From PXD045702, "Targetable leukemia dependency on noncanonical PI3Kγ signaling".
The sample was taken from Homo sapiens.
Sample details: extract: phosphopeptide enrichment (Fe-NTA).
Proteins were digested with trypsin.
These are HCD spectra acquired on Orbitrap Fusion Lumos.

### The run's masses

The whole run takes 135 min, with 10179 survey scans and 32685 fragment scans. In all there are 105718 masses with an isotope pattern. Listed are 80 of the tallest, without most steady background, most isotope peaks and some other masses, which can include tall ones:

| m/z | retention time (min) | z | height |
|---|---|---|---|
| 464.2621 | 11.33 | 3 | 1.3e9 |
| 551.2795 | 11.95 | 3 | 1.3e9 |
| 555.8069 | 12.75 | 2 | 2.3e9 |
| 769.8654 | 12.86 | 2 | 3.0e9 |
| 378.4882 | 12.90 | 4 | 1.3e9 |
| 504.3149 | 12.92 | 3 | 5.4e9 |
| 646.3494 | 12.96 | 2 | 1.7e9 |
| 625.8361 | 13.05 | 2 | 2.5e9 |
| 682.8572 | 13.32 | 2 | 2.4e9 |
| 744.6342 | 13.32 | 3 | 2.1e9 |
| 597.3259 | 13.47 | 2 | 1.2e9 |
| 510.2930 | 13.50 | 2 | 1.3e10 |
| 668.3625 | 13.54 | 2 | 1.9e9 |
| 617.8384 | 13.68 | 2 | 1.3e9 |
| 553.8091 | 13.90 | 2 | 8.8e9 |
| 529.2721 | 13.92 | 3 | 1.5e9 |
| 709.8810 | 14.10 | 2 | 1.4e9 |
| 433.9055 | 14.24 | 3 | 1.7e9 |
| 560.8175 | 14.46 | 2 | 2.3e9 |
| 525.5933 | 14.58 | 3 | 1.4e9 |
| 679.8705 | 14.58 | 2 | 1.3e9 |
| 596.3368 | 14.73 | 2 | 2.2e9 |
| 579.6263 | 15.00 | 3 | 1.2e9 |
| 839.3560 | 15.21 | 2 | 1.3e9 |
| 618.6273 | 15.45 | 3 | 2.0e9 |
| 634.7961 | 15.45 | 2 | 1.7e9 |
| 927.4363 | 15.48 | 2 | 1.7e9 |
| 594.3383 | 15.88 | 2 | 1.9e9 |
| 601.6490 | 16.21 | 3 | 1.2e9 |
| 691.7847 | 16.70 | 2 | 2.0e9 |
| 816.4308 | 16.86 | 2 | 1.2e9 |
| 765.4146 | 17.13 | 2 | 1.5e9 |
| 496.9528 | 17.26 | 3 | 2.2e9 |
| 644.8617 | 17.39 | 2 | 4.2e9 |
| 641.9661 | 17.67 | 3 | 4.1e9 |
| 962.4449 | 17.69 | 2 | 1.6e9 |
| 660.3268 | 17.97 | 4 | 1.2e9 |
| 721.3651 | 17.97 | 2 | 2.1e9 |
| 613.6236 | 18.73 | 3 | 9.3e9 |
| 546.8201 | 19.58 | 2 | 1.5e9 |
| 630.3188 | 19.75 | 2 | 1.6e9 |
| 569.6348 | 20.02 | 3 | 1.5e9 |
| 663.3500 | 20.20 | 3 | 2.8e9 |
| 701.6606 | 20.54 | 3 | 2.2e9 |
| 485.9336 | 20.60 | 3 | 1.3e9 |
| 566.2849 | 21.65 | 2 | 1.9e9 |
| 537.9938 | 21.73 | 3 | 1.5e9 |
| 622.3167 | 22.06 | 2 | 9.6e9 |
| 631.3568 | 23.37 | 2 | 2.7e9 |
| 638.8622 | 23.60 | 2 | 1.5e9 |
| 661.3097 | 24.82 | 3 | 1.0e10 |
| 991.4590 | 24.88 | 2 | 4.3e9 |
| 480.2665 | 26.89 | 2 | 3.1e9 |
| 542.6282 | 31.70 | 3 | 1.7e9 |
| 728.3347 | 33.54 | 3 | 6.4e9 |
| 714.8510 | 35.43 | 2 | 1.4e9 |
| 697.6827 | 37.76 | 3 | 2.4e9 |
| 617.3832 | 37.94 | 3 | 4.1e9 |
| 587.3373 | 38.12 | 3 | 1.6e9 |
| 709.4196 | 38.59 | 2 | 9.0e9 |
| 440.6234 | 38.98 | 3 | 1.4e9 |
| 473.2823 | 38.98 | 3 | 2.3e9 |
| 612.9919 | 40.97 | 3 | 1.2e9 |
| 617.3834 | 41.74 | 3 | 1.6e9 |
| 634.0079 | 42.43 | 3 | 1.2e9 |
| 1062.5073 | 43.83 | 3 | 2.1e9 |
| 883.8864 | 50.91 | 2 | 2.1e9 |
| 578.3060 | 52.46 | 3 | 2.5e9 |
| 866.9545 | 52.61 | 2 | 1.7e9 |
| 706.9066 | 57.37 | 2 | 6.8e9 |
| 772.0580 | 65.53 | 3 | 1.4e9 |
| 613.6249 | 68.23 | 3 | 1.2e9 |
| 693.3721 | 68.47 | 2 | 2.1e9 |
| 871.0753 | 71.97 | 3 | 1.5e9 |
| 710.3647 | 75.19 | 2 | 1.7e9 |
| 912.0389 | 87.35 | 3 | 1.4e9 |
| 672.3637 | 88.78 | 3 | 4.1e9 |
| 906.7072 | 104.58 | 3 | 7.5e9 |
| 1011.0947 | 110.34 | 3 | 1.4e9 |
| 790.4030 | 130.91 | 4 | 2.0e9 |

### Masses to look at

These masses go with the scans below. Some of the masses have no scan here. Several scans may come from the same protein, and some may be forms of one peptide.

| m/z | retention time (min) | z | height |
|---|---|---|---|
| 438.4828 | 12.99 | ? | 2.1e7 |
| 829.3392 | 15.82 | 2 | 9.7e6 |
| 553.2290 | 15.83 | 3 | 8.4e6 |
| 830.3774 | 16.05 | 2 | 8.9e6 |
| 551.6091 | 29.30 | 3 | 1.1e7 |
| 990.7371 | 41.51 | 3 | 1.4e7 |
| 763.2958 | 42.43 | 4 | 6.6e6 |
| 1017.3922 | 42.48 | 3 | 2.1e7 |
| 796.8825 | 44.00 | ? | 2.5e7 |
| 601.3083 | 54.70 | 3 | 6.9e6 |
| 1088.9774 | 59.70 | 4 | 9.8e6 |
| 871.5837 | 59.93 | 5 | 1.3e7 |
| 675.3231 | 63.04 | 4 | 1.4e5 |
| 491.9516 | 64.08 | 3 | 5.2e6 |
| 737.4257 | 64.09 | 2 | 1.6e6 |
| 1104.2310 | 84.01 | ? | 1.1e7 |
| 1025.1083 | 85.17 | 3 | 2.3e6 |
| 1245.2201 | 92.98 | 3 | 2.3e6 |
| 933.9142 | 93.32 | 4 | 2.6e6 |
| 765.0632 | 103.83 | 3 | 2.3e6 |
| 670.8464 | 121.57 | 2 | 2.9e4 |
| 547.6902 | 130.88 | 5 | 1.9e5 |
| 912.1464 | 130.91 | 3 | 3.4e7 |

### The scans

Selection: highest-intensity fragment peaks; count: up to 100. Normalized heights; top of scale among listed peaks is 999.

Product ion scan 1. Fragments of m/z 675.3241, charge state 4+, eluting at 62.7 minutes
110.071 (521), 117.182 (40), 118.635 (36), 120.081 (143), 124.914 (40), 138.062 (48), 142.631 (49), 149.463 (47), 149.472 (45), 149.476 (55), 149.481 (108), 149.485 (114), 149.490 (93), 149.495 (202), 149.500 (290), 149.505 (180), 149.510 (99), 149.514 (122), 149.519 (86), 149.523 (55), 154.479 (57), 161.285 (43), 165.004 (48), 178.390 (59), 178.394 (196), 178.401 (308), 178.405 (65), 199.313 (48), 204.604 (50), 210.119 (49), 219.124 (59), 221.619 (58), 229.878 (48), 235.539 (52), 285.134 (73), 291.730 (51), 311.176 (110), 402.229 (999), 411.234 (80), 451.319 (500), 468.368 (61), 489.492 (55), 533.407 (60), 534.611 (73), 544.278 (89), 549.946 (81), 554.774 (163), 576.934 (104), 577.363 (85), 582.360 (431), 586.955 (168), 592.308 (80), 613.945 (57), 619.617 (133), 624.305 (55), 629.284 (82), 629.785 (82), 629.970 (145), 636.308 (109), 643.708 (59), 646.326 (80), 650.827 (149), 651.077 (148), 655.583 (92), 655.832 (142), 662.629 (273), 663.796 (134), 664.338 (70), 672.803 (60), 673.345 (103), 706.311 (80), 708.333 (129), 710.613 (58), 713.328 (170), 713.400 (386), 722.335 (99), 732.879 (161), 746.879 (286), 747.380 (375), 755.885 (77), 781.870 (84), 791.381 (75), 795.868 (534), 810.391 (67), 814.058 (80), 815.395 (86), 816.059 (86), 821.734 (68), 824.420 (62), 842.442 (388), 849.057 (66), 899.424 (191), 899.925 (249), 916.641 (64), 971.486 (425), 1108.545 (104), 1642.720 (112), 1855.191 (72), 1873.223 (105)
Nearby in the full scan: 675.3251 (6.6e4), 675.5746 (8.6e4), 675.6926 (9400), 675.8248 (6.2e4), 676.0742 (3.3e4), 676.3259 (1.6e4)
Candidates, best first:
1) [TMTpro]-C[Carbamidomethyl]RLS[Phospho]PSGDSVFHEEMMK[TMTpro] | 98%
What each peak is: imm(H) 110.071 | imm(F) 120.081 | FH internal 285.134 | b2(2+) 311.176 | b4-98(2+) 402.229 | y1 451.319 | y6(2+) 554.774 | y2 582.360 | b13(3+) 619.617 | b8(2+) 629.284 | b8(2+) iso1 629.785 | p-98(4+) 650.827 | p-98(4+) iso1 651.077 | b14(3+) 662.629 | b9-18(2+) 663.796 | b9(2+) 672.803 | b10-98(2+) 673.345 | b15(3+) 706.311 | b10-18(2+) 713.328 | y3 713.400 | b10(2+) 722.335 | b11-98(2+) 746.879 | b11-98(2+) iso1 747.380 | b11(2+) 795.868 | y4 842.442 | y13(2+) 899.424 | y13(2+) iso1 899.925 | y5 971.486 | y6 1108.545

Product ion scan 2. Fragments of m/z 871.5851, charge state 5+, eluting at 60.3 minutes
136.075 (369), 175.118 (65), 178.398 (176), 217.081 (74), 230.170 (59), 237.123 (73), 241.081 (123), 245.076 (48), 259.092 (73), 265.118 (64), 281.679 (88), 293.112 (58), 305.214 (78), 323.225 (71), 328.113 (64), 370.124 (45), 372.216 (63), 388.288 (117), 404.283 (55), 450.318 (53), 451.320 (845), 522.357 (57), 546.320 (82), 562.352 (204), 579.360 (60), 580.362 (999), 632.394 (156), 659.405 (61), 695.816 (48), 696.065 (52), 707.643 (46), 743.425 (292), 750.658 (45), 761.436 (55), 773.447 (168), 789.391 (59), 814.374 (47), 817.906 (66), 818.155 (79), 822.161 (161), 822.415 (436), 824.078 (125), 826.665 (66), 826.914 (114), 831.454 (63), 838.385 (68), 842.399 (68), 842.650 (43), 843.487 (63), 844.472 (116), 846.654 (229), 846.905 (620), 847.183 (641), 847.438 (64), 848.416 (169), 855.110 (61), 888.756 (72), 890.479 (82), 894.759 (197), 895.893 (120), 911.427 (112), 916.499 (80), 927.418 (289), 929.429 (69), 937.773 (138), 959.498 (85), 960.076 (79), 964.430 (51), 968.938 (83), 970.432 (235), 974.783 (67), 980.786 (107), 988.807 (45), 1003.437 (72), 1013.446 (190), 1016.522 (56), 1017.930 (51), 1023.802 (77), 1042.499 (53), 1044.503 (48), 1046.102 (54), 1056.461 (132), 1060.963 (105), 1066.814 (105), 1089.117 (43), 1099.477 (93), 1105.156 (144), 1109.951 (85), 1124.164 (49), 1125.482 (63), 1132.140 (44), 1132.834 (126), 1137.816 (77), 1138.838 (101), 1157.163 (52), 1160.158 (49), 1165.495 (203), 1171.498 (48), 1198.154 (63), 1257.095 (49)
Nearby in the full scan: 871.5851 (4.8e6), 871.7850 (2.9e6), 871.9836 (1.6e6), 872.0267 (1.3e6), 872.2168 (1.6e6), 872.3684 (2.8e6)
Candidates, best first:
1) [TMTpro]-VLDEEGS[Phospho]EREFDEDS[Phospho]DEK[TMTpro]EEEEDTYEK[TMTpro] with an M+1 precursor | 99%
What each peak is: imm(Y) 136.075 | y2-18(2+) 281.679 | cleaved tag 305.214 | y3(2+) 372.216 | b1 404.283 | y1 451.320 | y2-18 562.352 | y2 580.362 | b3 632.394 | y3 743.425 | b4 761.436 | b11-98(2+) 789.391 | b11(2+) 838.385 | y4 844.472 | b12-98(2+) 846.905 | b5 890.479 | b12(2+) 895.893 | b13-98(2+) 911.427 | y5 959.498 | b18(3+) 960.076 | b14-98(2+) 968.938 | b7-98 1016.522 | b14(2+) 1017.930 | b20(3+) 1046.102 | b21(3+) 1089.117 | b16-98(2+) 1109.951 | b22(3+) 1132.140 | y23(3+) 1198.154

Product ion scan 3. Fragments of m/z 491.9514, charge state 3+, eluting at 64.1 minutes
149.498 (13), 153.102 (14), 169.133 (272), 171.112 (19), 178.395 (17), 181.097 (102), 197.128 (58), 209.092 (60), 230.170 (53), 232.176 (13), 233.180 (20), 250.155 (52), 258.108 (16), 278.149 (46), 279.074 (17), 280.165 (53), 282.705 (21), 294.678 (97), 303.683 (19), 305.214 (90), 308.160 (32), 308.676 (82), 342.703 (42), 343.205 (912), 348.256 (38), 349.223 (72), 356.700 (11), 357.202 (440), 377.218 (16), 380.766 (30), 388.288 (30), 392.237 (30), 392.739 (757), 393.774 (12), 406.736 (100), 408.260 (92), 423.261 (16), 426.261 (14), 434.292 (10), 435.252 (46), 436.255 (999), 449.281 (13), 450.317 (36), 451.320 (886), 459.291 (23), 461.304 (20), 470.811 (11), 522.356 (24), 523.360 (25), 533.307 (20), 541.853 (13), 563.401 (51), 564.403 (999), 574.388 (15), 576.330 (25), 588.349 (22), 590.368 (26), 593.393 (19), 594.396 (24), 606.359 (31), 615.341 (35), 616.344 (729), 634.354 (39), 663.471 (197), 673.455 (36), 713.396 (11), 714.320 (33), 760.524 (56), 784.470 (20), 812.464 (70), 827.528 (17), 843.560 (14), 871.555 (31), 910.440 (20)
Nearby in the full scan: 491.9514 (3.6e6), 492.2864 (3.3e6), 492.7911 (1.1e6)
Candidates, best first:
1) [TMTpro]-MPT[Phospho]PVIK[TMTpro] | 99%
What each peak is: PV-28 internal 169.133 | PV internal 197.128 | PT[Phospho] internal 279.074 | y2(2+) 282.705 | cleaved tag 305.214 | y4(2+) 380.766 | a1 408.260 | y1-17 434.292 | b1 436.255 | y1 451.320 | p-98(3+) 459.291 | y6-98(2+) 470.811 | b2 533.307 | y2 564.403 | b3-98 616.344 | y3 663.471 | b4-98 713.396 | b3 714.320 | y4 760.524 | b5-98 812.464 | y5-98 843.560 | b5 910.440

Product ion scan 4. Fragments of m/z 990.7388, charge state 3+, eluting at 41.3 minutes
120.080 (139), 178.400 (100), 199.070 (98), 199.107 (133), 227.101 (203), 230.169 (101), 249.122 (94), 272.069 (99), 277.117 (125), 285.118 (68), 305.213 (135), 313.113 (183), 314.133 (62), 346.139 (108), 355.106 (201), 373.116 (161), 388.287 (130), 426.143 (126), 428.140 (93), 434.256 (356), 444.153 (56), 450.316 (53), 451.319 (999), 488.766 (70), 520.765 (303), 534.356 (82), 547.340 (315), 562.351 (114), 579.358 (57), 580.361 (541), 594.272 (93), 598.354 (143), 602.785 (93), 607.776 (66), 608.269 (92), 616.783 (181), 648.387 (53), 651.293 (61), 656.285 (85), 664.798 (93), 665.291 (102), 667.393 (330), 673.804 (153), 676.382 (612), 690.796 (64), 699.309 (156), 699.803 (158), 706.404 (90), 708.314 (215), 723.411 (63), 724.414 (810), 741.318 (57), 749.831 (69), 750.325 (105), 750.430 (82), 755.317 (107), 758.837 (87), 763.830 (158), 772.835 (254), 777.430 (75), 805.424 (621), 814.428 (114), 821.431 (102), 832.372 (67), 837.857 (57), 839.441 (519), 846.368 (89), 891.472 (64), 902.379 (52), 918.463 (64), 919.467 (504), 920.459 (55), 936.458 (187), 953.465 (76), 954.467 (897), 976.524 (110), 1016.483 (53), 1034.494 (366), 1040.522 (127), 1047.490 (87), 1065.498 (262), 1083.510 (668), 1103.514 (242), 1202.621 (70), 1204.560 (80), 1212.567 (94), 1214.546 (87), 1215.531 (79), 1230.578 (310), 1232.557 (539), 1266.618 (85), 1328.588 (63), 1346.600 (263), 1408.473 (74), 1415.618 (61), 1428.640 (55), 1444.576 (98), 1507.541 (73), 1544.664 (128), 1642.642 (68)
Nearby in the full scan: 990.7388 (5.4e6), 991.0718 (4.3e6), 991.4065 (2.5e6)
Candidates, best first:
1) [TMTpro]-ELEENDS[Phospho]ENS[Phospho]EFEDDGSEK[TMTpro] | 99%
What each peak is: imm(F) 120.080 | EF-28 internal 249.122 | EF internal 277.117 | cleaved tag 305.213 | b1 434.256 | y1 451.319 | b2 547.340 | y2-18 562.351 | y2 580.361 | a3 648.387 | y3 667.393 | b3 676.382 | y4-18 706.404 | y4 724.414 | a4 777.430 | b4 805.424 | y5-18 821.431 | y5 839.441 | a5 891.472 | b5 919.467 | y6-18 936.458 | y6 954.467 | b6-18 1016.483 | b6 1034.494 | y7-18 1065.498 | y7 1083.510 | b7-98 1103.514 | y8-18 1212.567 | y8 1230.578 | b8-98 1232.557 | b9-98 1346.600 | y10-98 1428.640 | b9 1444.576 | b11-98 1642.642

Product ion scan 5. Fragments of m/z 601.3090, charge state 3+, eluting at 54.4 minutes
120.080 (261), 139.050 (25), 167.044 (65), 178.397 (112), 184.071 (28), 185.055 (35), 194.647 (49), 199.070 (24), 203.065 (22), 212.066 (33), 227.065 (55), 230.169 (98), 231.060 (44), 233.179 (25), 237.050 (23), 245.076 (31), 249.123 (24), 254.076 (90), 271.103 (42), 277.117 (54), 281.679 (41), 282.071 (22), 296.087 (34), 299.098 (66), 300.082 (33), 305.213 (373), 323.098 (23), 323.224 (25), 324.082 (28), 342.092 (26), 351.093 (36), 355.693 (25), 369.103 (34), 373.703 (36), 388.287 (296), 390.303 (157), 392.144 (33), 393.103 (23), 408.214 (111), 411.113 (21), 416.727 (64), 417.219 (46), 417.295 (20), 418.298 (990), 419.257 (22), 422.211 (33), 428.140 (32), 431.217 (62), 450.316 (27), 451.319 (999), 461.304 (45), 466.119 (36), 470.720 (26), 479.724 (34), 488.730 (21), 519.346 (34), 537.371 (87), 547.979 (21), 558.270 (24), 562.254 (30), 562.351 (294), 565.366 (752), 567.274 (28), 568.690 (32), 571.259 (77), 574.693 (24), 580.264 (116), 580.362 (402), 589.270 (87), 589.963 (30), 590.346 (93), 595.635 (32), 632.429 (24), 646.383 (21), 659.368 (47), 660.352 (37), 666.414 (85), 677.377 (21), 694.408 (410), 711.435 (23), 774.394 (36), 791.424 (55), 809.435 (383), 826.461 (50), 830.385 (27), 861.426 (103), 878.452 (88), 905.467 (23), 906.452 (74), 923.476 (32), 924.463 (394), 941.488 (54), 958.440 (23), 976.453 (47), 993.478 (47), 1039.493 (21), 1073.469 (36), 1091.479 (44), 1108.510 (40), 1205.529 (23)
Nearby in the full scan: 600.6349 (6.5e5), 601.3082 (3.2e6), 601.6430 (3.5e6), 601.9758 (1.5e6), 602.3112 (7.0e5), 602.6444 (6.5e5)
Candidates, best first:
1) [TMTpro]-LFEDDDS[Dehydrated]NEK[TMTpro] | 70%
What each peak is: imm(F) 120.080 | DS[Dehydrated]-18 internal 167.044 | S[Dehydrated]N internal 184.071 | DS[Dehydrated] internal 185.055 | DD-28 internal 203.065 | ED-18 internal 227.065 | DD internal 231.060 | ED internal 245.076 | FE-28 internal 249.123 | FE internal 277.117 | y2-18(2+) 281.679 | DDS[Dehydrated]-18 internal 282.071 | DS[Dehydrated]N internal 299.098 | DDS[Dehydrated] internal 300.082 | cleaved tag 305.213 | y4-17(2+) 373.703 | a1 390.303 | FED internal 392.144 | b1 418.298 | DS[Dehydrated]NE internal 428.140 | y5-17(2+) 431.217 | y1 451.319 | y6-17(2+) 488.730 | a2 537.371 | y2-18 562.351 | b2 565.366 | y2 580.362 | p-17(3+) 595.635 | a3 666.414 | y3-17 677.377 | b3 694.408 | b4-18 791.424 | b4 809.435 | y5-17 861.426 | y5 878.452 | b5-18 906.452 | b5 924.463 | y6-17 976.453 | y6 993.478 | b6 1039.493 | y7-17 1091.479 | b7 1108.510 | b8-17 1205.529

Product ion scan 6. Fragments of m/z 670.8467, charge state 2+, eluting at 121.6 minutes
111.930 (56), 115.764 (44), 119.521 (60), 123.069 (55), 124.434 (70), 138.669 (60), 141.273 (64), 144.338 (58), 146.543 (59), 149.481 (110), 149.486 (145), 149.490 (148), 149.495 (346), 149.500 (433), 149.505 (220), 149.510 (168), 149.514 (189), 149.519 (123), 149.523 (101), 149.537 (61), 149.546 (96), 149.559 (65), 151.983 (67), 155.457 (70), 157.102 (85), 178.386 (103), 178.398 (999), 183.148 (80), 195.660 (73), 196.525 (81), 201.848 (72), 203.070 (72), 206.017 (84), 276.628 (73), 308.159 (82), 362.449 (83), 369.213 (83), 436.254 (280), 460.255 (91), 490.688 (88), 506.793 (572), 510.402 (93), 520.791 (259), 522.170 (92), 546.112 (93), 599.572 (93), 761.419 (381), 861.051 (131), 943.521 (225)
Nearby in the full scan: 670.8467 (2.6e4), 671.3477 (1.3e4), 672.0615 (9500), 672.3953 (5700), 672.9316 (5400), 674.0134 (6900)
Candidates, best first: unidentified

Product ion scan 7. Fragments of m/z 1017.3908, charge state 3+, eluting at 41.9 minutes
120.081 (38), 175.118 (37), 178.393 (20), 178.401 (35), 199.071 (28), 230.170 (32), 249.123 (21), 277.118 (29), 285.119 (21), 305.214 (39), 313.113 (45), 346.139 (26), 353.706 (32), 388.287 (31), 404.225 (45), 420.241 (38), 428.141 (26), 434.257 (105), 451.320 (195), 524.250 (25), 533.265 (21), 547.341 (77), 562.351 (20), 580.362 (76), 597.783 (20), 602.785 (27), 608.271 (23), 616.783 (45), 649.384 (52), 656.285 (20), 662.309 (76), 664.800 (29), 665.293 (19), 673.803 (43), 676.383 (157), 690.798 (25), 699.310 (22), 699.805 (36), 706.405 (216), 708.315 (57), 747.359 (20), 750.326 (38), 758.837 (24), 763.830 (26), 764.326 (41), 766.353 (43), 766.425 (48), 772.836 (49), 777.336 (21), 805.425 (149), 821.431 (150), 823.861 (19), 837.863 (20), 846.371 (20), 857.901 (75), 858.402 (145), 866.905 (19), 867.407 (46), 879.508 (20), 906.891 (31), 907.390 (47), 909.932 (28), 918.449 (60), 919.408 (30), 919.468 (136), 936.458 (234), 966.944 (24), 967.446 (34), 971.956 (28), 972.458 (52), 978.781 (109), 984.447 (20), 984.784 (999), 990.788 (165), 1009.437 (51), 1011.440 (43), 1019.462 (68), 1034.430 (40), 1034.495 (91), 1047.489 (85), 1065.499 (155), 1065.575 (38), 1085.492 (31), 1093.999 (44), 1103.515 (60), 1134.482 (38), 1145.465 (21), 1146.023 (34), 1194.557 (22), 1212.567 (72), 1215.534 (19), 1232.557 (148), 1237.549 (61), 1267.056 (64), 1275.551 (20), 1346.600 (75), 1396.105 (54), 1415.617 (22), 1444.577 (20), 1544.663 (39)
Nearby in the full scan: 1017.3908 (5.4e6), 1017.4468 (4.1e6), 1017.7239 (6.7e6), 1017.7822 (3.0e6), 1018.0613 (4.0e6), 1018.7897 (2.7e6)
Relative to scan 4, the neutral mass is about 79.96 Da heavier. The peaks in common include scan 4's b2, b3, b4, b5, b6, b9, y1 and y2. Moved by the same mass: that scan's y3 to 747.359, y5 to 919.408, y6 to 1034.430.
Candidates, best first:
1) [TMTpro]-ELEENDS[Phospho]ENS[Phospho]EFEDDGS[Phospho]EK[TMTpro] | 99%
What each peak is: imm(F) 120.081 | cleaved tag 305.214 | y4-98(2+) 353.706 | b1 434.257 | y1 451.320 | b2 547.341 | y2-18 562.351 | y2 580.362 | y3-98 649.384 | b3 676.383 | y4-98 706.405 | y3 747.359 | b4 805.425 | y5-98 821.431 | y5 919.408 | b5 919.468 | y6-98 936.458 | y6 1034.430 | b6 1034.495 | y7-98 1065.499 | b7-98 1103.515 | y7-18 1145.465 | y8-98 1212.567 | b8-98 1232.557 | b9-98 1346.600 | b9 1444.577

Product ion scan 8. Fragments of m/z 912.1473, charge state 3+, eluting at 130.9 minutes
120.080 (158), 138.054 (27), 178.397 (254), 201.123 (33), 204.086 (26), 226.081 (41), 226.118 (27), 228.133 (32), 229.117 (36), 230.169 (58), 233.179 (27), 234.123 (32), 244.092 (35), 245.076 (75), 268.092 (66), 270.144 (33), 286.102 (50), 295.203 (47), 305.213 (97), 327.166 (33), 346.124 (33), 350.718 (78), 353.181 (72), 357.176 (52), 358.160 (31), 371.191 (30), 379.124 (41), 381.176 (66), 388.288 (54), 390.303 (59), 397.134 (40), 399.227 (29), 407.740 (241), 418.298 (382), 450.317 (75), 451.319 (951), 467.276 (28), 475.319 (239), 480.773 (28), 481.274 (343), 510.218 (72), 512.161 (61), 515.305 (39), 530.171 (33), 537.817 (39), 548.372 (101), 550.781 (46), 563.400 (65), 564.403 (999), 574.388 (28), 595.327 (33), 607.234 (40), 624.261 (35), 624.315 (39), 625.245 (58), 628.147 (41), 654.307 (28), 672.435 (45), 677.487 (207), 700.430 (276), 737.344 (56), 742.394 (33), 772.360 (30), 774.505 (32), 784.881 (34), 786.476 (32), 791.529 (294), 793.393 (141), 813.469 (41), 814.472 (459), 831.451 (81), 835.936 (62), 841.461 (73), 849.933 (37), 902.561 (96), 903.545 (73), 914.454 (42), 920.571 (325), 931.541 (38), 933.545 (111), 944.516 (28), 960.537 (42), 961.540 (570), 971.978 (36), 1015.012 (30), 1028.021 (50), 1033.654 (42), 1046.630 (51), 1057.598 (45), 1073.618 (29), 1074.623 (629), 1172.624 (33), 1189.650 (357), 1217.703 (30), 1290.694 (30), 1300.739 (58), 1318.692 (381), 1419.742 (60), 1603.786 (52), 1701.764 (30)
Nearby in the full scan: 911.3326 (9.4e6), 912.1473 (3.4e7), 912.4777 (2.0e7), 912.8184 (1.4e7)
Candidates, best first:
1) [TMTpro]-LGPQNFIDETS[Phospho]DIENLLK[TMTpro] | 98%
What each peak is: imm(F) 120.080 | ID-28 internal 201.123 | EN-18 internal 226.081 | PQ internal 226.118 | NL internal 228.133 | ID internal 229.117 | EN internal 244.092 | DE internal 245.076 | cleaved tag 305.213 | DET internal 346.124 | IEN internal 357.176 | IDE internal 358.160 | a1 390.303 | b1 418.298 | y1 451.319 | b2 475.319 | y2 564.403 | a4 672.435 | y3 677.487 | b4 700.430 | y4-17 774.505 | a5 786.476 | y4 791.529 | b5 814.472 | y5-18 902.561 | y5-17 903.545 | y5 920.571 | a6 933.545 | b6-17 944.516 | b6 961.540 | y6 1033.654 | a7 1046.630 | b7-17 1057.598 | b7 1074.623 | b8-17 1172.624 | b8 1189.650 | y8-98 1217.703 | a9 1290.694 | b9 1318.692 | b10 1419.742 | b12-98 1603.786 | b12 1701.764

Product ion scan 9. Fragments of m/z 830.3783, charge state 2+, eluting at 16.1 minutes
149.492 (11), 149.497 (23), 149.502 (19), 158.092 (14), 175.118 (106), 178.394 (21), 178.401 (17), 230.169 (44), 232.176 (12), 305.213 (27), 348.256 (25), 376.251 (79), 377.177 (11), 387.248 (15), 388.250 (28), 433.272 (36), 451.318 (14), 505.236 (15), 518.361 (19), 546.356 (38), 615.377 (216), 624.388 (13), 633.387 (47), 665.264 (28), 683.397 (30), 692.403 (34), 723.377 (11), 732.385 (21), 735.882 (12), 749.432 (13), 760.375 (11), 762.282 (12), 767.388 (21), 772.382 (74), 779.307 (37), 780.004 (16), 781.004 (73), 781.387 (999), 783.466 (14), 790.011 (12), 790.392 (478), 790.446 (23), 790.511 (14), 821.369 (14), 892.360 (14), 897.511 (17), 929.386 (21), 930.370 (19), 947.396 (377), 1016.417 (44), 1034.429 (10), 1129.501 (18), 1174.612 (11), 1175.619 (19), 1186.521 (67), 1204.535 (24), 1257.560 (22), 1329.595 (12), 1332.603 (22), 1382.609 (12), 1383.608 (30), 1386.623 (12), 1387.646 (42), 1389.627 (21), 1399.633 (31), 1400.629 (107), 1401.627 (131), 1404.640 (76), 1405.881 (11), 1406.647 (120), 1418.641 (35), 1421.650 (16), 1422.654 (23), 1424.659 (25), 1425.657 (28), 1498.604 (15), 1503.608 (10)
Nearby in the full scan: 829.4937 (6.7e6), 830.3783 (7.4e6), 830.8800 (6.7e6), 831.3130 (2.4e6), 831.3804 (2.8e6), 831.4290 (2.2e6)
Candidates, best first:
1) [TMTpro]-AGLS[Phospho]PANC[Carbamidomethyl]QSDR | 99%
What each peak is: y1-17 158.092 | y1 175.118 | cleaved tag 305.213 | a1 348.256 | b1 376.251 | y3 377.177 | b2 433.272 | y4 505.236 | a3 518.361 | b3 546.356 | b4-98 615.377 | y5 665.264 | y6-17 762.282 | y6 779.307 | p-98(2+) 781.387 | b6-98 783.466 | p-18(2+) 821.369 | b7-98 897.511 | y8-18 929.386 | y8-17 930.370 | y8 947.396 | y9-98 1016.417 | y10-98 1129.501 | y11-98 1186.521 | b11-98 1387.646

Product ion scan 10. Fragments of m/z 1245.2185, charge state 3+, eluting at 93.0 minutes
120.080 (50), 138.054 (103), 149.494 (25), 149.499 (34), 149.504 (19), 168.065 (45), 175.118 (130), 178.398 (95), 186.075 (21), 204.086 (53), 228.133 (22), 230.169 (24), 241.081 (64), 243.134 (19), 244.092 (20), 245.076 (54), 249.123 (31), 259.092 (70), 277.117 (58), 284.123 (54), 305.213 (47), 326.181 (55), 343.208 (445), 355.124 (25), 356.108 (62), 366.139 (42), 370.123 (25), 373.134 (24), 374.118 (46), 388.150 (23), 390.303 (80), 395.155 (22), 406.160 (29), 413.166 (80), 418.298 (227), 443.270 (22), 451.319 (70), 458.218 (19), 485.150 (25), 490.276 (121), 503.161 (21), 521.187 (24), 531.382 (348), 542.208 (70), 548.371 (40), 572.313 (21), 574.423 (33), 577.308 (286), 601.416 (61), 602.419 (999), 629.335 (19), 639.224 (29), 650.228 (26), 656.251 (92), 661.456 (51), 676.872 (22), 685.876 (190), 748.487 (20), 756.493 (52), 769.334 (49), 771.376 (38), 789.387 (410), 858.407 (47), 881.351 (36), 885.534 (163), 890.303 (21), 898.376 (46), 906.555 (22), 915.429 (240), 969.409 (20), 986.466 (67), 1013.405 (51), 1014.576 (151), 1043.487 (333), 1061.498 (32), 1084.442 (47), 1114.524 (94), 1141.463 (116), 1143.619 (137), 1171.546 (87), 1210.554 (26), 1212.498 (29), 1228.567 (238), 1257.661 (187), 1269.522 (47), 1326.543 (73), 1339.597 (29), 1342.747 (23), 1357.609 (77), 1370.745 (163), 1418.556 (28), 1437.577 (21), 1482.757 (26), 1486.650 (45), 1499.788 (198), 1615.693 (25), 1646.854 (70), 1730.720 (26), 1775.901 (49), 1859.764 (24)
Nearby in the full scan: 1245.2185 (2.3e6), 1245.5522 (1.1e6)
Candidates, best first:
1) [TMTpro]-ILAPGEEENLEFEEDEEEGGAGAGS[Phospho]PDSFPAR with an M+1 precursor | 99%
What each peak is: imm(F) 120.080 | y1 175.118 | NL internal 228.133 | EE-18 internal 241.081 | LE internal 243.134 | EN internal 244.092 | ED internal 245.076 | EF-28 internal 249.123 | EE internal 259.092 | EF internal 277.117 | PGE internal 284.123 | cleaved tag 305.213 | y3-17 326.181 | y3 343.208 | EEN-18 internal 355.124 | EED-18 internal 356.108 | EEN internal 373.134 | EED internal 374.118 | EFE-18 internal 388.150 | a1 390.303 | EFE internal 406.160 | PGEE internal 413.166 | b1 418.298 | y9-98(2+) 458.218 | y4 490.276 | EEDE internal 503.161 | FEED internal 521.187 | b2 531.382 | PGEEE internal 542.208 | a3 574.423 | y5 577.308 | b3 602.419 | PGEEEN internal 656.251 | b5 756.493 | y7-18 771.376 | y7 789.387 | y8-98 858.407 | b6 885.534 | y9-98 915.429 | y10-98 986.466 | y9 1013.405 | b7 1014.576 | y11-98 1043.487 | y10 1084.442 | y12-98 1114.524 | y11 1141.463 | b8 1143.619 | y13-98 1171.546 | y12 1212.498 | y14-98 1228.567 | b9 1257.661 | y13 1269.522 | y14 1326.543 | a10 1342.747 | y15-98 1357.609 | b10 1370.745 | y15-18 1437.577 | b11-17 1482.757 | y16-98 1486.650 | b11 1499.788 | y17-98 1615.693 | b12 1646.854 | y18-98 1730.720 | b13 1775.901 | y19-98 1859.764

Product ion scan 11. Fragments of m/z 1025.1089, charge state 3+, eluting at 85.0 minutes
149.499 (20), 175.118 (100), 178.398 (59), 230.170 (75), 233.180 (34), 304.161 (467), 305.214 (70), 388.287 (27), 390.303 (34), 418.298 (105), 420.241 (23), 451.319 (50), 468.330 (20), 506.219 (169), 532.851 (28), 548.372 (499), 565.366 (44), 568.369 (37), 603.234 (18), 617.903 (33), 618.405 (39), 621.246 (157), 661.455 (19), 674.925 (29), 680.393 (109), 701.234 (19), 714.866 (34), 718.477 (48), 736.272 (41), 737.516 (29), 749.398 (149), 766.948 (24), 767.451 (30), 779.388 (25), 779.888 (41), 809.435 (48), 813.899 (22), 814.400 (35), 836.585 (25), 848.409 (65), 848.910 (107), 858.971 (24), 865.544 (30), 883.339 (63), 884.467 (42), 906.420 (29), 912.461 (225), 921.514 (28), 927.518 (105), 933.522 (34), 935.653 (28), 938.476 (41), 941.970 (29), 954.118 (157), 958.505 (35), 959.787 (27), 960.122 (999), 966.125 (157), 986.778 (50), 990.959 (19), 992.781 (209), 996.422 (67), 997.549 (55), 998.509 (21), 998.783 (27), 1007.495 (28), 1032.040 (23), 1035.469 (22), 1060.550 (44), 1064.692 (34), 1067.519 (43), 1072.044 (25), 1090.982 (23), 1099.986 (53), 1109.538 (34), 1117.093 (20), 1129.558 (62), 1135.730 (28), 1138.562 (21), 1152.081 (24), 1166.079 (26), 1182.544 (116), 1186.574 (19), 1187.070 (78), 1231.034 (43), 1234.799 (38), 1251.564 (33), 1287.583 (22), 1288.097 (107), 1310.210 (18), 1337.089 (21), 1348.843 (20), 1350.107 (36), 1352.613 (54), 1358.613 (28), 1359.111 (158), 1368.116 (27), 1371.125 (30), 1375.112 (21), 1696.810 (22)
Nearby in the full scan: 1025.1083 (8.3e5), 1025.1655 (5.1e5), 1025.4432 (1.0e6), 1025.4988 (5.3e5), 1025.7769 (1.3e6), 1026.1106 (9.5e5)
Candidates, best first:
1) [TMTpro]-LFDEEEDS[Phospho]S[Phospho]EK[TMTpro]LFDDSDER | 99%
What each peak is: y1 175.118 | y2 304.161 | cleaved tag 305.214 | a1 390.303 | b1 418.298 | y4 506.219 | b2 565.366 | y5-18 603.234 | y5 621.246 | b3 680.393 | y9(2+) 714.866 | y6 736.272 | y10(2+) 779.388 | y10(2+) iso1 779.888 | b4 809.435 | y11-98(2+) 813.899 | y11-98(2+) iso1 814.400 | y7 883.339 | b5 938.476 | y8 996.422 | b6 1067.519 | b7 1182.544 | b8-98 1251.564

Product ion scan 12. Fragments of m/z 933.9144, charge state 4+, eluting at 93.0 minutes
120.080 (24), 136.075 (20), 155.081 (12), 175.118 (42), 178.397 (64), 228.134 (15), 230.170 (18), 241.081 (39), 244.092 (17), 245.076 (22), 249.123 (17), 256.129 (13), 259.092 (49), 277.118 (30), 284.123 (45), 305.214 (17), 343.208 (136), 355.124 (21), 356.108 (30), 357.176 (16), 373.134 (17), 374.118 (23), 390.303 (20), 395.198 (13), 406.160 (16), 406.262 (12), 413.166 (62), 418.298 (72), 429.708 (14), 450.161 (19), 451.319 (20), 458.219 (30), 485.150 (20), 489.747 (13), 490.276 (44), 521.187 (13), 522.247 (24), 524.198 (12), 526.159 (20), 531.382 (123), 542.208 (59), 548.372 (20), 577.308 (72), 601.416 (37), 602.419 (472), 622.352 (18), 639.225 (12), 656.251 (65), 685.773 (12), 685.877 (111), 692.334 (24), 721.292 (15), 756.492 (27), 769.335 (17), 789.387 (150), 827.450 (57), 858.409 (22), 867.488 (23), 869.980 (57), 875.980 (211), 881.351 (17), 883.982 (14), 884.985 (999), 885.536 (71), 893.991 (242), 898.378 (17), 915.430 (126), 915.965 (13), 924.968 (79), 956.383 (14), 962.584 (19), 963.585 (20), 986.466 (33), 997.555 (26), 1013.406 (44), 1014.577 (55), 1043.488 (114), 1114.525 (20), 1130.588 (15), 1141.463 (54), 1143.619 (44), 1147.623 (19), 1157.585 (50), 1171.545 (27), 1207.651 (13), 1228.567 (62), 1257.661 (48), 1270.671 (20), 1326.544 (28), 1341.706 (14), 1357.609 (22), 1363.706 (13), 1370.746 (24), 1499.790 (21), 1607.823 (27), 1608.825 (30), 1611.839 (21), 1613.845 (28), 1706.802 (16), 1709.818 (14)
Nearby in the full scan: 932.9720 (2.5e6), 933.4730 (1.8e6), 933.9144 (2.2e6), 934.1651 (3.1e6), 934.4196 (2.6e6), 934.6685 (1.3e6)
Candidates, best first:
1) [TMTpro]-ILAPGEEENLEFEEDEEEGGAGAGS[Phospho]PDSFPAR | 99%
What each peak is: imm(F) 120.080 | PG internal 155.081 | y1 175.118 | NL internal 228.134 | EE-18 internal 241.081 | EN internal 244.092 | ED internal 245.076 | EF-28 internal 249.123 | EE internal 259.092 | EF internal 277.118 | PGE internal 284.123 | cleaved tag 305.214 | y3 343.208 | EEN-18 internal 355.124 | EED-18 internal 356.108 | ENL internal 357.176 | EEN internal 373.134 | EED internal 374.118 | a1 390.303 | y7(2+) 395.198 | EFE internal 406.160 | PGEE internal 413.166 | b1 418.298 | y8-98(2+) 429.708 | y9-98(2+) 458.219 | y4 490.276 | FEED internal 521.187 | y11-98(2+) 522.247 | b2 531.382 | PGEEE internal 542.208 | y5 577.308 | b3 602.419 | PGEEEN internal 656.251 | y6 692.334 | b5 756.492 | y7 789.387 | y8-98 858.409 | b6 885.536 | y9-98 915.430 | y8 956.383 | y10-98 986.466 | y9 1013.406 | b7 1014.577 | y11-98 1043.488 | y12-98 1114.525 | y11 1141.463 | b8 1143.619 | y13-98 1171.545 | y14-98 1228.567 | b9 1257.661 | y14 1326.544 | y15-98 1357.609 | b10 1370.746 | b11 1499.790

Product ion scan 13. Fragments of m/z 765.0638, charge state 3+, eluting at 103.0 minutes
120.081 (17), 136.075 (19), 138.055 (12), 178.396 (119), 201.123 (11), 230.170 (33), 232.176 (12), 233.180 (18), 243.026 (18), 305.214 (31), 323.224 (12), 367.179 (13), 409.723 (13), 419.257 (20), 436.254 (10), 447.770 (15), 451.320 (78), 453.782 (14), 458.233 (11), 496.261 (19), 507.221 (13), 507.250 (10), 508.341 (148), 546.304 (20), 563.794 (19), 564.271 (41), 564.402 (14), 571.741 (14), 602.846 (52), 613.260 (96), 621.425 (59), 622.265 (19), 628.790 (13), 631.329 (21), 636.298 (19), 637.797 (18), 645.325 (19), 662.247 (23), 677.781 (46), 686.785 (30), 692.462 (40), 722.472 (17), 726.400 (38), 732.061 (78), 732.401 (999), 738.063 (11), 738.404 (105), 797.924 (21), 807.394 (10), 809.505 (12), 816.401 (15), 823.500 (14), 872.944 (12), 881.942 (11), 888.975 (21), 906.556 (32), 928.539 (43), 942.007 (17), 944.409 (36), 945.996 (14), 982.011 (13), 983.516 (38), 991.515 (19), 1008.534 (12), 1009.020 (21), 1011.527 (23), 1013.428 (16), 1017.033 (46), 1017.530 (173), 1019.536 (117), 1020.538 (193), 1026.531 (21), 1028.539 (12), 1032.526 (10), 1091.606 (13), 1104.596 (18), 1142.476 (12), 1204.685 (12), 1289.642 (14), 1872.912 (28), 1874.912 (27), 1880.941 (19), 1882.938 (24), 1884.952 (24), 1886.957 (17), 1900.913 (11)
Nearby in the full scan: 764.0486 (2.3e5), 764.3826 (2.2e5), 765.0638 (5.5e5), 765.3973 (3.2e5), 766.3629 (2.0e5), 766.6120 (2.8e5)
Candidates, best first: no confident match

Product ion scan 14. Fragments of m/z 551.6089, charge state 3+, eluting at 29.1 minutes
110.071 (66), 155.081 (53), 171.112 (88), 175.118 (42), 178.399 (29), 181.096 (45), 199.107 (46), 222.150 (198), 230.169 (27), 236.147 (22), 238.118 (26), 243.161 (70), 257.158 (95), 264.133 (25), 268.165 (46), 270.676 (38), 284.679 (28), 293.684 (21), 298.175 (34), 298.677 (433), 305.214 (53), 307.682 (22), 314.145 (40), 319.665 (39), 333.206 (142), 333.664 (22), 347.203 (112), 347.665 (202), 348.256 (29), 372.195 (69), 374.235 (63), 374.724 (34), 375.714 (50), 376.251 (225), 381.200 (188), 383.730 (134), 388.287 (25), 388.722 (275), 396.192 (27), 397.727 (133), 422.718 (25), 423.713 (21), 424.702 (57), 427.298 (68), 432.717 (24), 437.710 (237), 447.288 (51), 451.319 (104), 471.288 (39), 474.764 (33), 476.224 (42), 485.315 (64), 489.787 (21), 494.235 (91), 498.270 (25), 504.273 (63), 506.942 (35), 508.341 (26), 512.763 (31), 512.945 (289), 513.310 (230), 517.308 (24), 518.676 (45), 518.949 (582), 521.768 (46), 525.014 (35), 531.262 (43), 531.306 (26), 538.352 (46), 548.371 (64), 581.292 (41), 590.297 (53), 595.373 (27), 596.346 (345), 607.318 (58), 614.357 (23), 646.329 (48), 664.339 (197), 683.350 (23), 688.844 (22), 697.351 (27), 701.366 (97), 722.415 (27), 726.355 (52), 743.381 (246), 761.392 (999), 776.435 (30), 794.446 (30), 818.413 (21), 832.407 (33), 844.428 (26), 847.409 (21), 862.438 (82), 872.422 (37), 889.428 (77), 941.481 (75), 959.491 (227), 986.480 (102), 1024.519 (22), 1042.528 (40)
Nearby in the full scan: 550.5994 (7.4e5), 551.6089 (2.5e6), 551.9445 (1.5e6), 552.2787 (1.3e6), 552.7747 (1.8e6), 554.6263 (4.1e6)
Candidates, best first: unidentified

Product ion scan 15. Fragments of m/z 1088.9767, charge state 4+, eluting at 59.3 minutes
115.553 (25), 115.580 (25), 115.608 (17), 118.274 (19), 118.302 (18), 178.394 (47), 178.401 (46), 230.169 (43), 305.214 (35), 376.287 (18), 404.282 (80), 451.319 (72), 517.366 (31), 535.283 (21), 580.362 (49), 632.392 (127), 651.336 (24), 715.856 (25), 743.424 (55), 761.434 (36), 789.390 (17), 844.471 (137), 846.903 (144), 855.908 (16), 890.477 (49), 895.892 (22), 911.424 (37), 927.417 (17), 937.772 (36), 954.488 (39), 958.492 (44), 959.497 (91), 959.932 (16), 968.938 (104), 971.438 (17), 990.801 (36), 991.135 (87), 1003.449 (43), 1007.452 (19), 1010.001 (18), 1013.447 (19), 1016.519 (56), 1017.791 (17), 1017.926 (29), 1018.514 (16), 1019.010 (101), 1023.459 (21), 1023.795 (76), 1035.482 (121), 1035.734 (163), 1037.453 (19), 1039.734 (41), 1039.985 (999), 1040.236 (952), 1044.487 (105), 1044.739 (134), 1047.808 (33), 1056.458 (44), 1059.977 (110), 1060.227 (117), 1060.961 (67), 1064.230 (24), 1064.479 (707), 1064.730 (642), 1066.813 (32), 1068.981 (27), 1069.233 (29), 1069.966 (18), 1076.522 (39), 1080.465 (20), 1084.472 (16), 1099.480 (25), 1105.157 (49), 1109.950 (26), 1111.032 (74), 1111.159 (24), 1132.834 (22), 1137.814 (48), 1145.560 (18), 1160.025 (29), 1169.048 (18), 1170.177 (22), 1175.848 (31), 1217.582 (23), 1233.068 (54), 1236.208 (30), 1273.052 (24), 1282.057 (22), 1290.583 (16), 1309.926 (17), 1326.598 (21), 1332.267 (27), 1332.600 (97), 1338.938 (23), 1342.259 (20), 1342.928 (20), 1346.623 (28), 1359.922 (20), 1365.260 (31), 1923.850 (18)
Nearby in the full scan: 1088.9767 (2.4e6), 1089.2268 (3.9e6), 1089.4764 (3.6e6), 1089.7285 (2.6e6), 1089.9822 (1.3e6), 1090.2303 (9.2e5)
Candidates, best first:
1) [TMTpro]-VLDEEGS[Phospho]EREFDEDS[Phospho]DEK[TMTpro]EEEEDTYEK[TMTpro] | 99%
What each peak is: cleaved tag 305.214 | a1 376.287 | b1 404.282 | y1 451.319 | b2 517.366 | y2 580.362 | b3 632.392 | b9-98(2+) 651.336 | b10-98(2+) 715.856 | y3 743.424 | b4 761.434 | b11-98(2+) 789.390 | y4 844.471 | b12-98(2+) 846.903 | b5 890.477 | b12(2+) 895.892 | b13-98(2+) 911.424 | y10(2+) 954.488 | y5 959.497 | b14-98(2+) 968.938 | y11-18(2+) 1010.001 | b7-98 1016.519 | b14(2+) 1017.926 | y11(2+) 1019.010 | y19(3+) 1037.453 | p-98(4+) 1064.479 | p-98(4+) iso1 1064.730 | y12(2+) 1076.522 | y20(3+) 1080.465 | p-18(4+) 1084.472 | b16-98(2+) 1109.950 | y13-98(2+) 1111.032 | b8-98 1145.560 | y13(2+) 1160.025 | y7 1217.582 | y15-98(2+) 1233.068 | y15-18(2+) 1273.052 | y15(2+) 1282.057 | y16-98(2+) 1290.583 | y8 1346.623

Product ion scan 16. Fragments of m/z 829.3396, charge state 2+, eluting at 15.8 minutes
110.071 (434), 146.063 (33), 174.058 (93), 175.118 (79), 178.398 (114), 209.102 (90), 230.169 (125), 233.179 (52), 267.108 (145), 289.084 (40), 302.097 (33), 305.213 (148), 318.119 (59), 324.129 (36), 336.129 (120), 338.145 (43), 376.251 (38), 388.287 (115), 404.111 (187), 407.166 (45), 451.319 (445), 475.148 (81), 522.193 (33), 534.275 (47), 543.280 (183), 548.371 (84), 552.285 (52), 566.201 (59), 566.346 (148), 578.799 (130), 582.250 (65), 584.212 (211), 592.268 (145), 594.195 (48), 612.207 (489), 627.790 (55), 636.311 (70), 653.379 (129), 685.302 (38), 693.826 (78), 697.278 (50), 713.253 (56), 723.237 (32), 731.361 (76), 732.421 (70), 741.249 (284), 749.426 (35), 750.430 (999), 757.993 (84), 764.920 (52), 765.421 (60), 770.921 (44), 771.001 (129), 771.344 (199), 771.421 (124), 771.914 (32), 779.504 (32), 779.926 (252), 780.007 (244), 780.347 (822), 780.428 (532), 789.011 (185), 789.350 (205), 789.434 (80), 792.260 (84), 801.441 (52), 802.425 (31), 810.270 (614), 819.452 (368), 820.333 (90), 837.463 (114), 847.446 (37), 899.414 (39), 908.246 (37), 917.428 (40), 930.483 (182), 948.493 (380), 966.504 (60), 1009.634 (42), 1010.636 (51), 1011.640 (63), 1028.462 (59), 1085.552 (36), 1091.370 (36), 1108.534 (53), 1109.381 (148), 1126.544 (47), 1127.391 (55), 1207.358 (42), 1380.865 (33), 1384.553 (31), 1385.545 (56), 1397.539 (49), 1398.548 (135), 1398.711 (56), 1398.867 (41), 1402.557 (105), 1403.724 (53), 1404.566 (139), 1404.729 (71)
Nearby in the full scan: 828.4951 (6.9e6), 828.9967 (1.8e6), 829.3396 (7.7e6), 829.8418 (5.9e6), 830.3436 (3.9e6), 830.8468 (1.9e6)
Candidates, best first:
1) [Acetyl]-MDDAHES[Phospho]PSDK[TMTpro] | 99%
What each peak is: imm(H) 110.071 | a1 146.063 | b1 174.058 | AH internal 209.102 | HE internal 267.108 | b2 289.084 | DDA internal 302.097 | cleaved tag 305.213 | DAH internal 324.129 | AHE internal 338.145 | b3 404.111 | y1 451.319 | b4 475.148 | y7-98(2+) 543.280 | y2 566.346 | y8-98(2+) 578.799 | a5 584.212 | y7(2+) 592.268 | b5-18 594.195 | b5 612.207 | y8(2+) 627.790 | y9-98(2+) 636.311 | y3 653.379 | y9(2+) 685.302 | y10-98(2+) 693.826 | a6 713.253 | b6-18 723.237 | y4-18 732.421 | b6 741.249 | y4 750.430 | p-98(2+) 780.347 | b7-98 810.270 | y5-98 819.452 | p-18(2+) 820.333 | y5-18 899.414 | b7 908.246 | y5 917.428 | y6-98 948.493 | y6-18 1028.462 | y7-98 1085.552 | b10-98 1109.381 | b10 1207.358

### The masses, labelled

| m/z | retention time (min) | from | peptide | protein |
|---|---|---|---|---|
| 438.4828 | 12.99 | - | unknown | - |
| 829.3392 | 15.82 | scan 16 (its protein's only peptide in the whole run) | [Acetyl]-MDDAHES[Phospho]PSDK[TMTpro] | TAF11 (rests on one peptide) |
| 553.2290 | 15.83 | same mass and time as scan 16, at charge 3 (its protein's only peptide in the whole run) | [Acetyl]-MDDAHES[Phospho]PSDK[TMTpro] | TAF11 (rests on one peptide) |
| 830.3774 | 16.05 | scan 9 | [TMTpro]-AGLS[Phospho]PANC[Carbamidomethyl]QSDR | BMS1 |
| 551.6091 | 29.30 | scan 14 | unknown | - |
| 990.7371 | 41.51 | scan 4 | [TMTpro]-ELEENDS[Phospho]ENS[Phospho]EFEDDGSEK[TMTpro] | HTATSF1 |
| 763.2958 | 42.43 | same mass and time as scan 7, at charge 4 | [TMTpro]-ELEENDS[Phospho]ENS[Phospho]EFEDDGS[Phospho]EK[TMTpro] | HTATSF1 |
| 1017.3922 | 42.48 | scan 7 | [TMTpro]-ELEENDS[Phospho]ENS[Phospho]EFEDDGS[Phospho]EK[TMTpro] | HTATSF1 |
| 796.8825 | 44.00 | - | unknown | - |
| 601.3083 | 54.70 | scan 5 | [TMTpro]-LFEDDDS[Dehydrated]NEK[TMTpro] (uncertain) | HTATSF1, if the peptide is right |
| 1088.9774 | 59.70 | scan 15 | [TMTpro]-VLDEEGS[Phospho]EREFDEDS[Phospho]DEK[TMTpro]EEEEDTYEK[TMTpro] | HTATSF1 |
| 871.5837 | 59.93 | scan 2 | [TMTpro]-VLDEEGS[Phospho]EREFDEDS[Phospho]DEK[TMTpro]EEEEDTYEK[TMTpro] with an M+1 precursor | HTATSF1 |
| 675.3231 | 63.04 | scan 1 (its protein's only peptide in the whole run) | [TMTpro]-C[Carbamidomethyl]RLS[Phospho]PSGDSVFHEEMMK[TMTpro] | TULP3 (rests on one peptide) |
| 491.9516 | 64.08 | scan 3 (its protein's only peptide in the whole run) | [TMTpro]-MPT[Phospho]PVIK[TMTpro] | FH (rests on one peptide) |
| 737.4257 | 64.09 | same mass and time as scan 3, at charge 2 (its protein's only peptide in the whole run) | [TMTpro]-MPT[Phospho]PVIK[TMTpro] | FH (rests on one peptide) |
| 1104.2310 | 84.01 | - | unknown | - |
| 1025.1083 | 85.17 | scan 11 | [TMTpro]-LFDEEEDS[Phospho]S[Phospho]EK[TMTpro]LFDDSDER | HTATSF1 |
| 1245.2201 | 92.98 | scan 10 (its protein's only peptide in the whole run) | [TMTpro]-ILAPGEEENLEFEEDEEEGGAGAGS[Phospho]PDSFPAR with an M+1 precursor | AIDA (rests on one peptide) |
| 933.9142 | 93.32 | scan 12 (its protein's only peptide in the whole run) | [TMTpro]-ILAPGEEENLEFEEDEEEGGAGAGS[Phospho]PDSFPAR | AIDA (rests on one peptide) |
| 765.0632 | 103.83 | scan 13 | unknown | - |
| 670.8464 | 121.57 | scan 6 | unknown | - |
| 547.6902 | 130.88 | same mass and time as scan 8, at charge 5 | [TMTpro]-LGPQNFIDETS[Phospho]DIENLLK[TMTpro] | BMS1 |
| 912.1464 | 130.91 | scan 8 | [TMTpro]-LGPQNFIDETS[Phospho]DIENLLK[TMTpro] | BMS1 |

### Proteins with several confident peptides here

- Scans 2, 4, 7, 11 and 15: 3 peptides of 17S U2 SnRNP complex component HTATSF1 (HTATSF1, O43719). These scans cover residues 591-636 and 706-724 of its 755 residues. Scan 5 may belong here too.
- Scans 8 and 9: 2 peptides of Ribosome biogenesis protein BMS1 homolog (BMS1, Q14692). These scans cover residues 549-560 and 629-646 of its 1282 residues.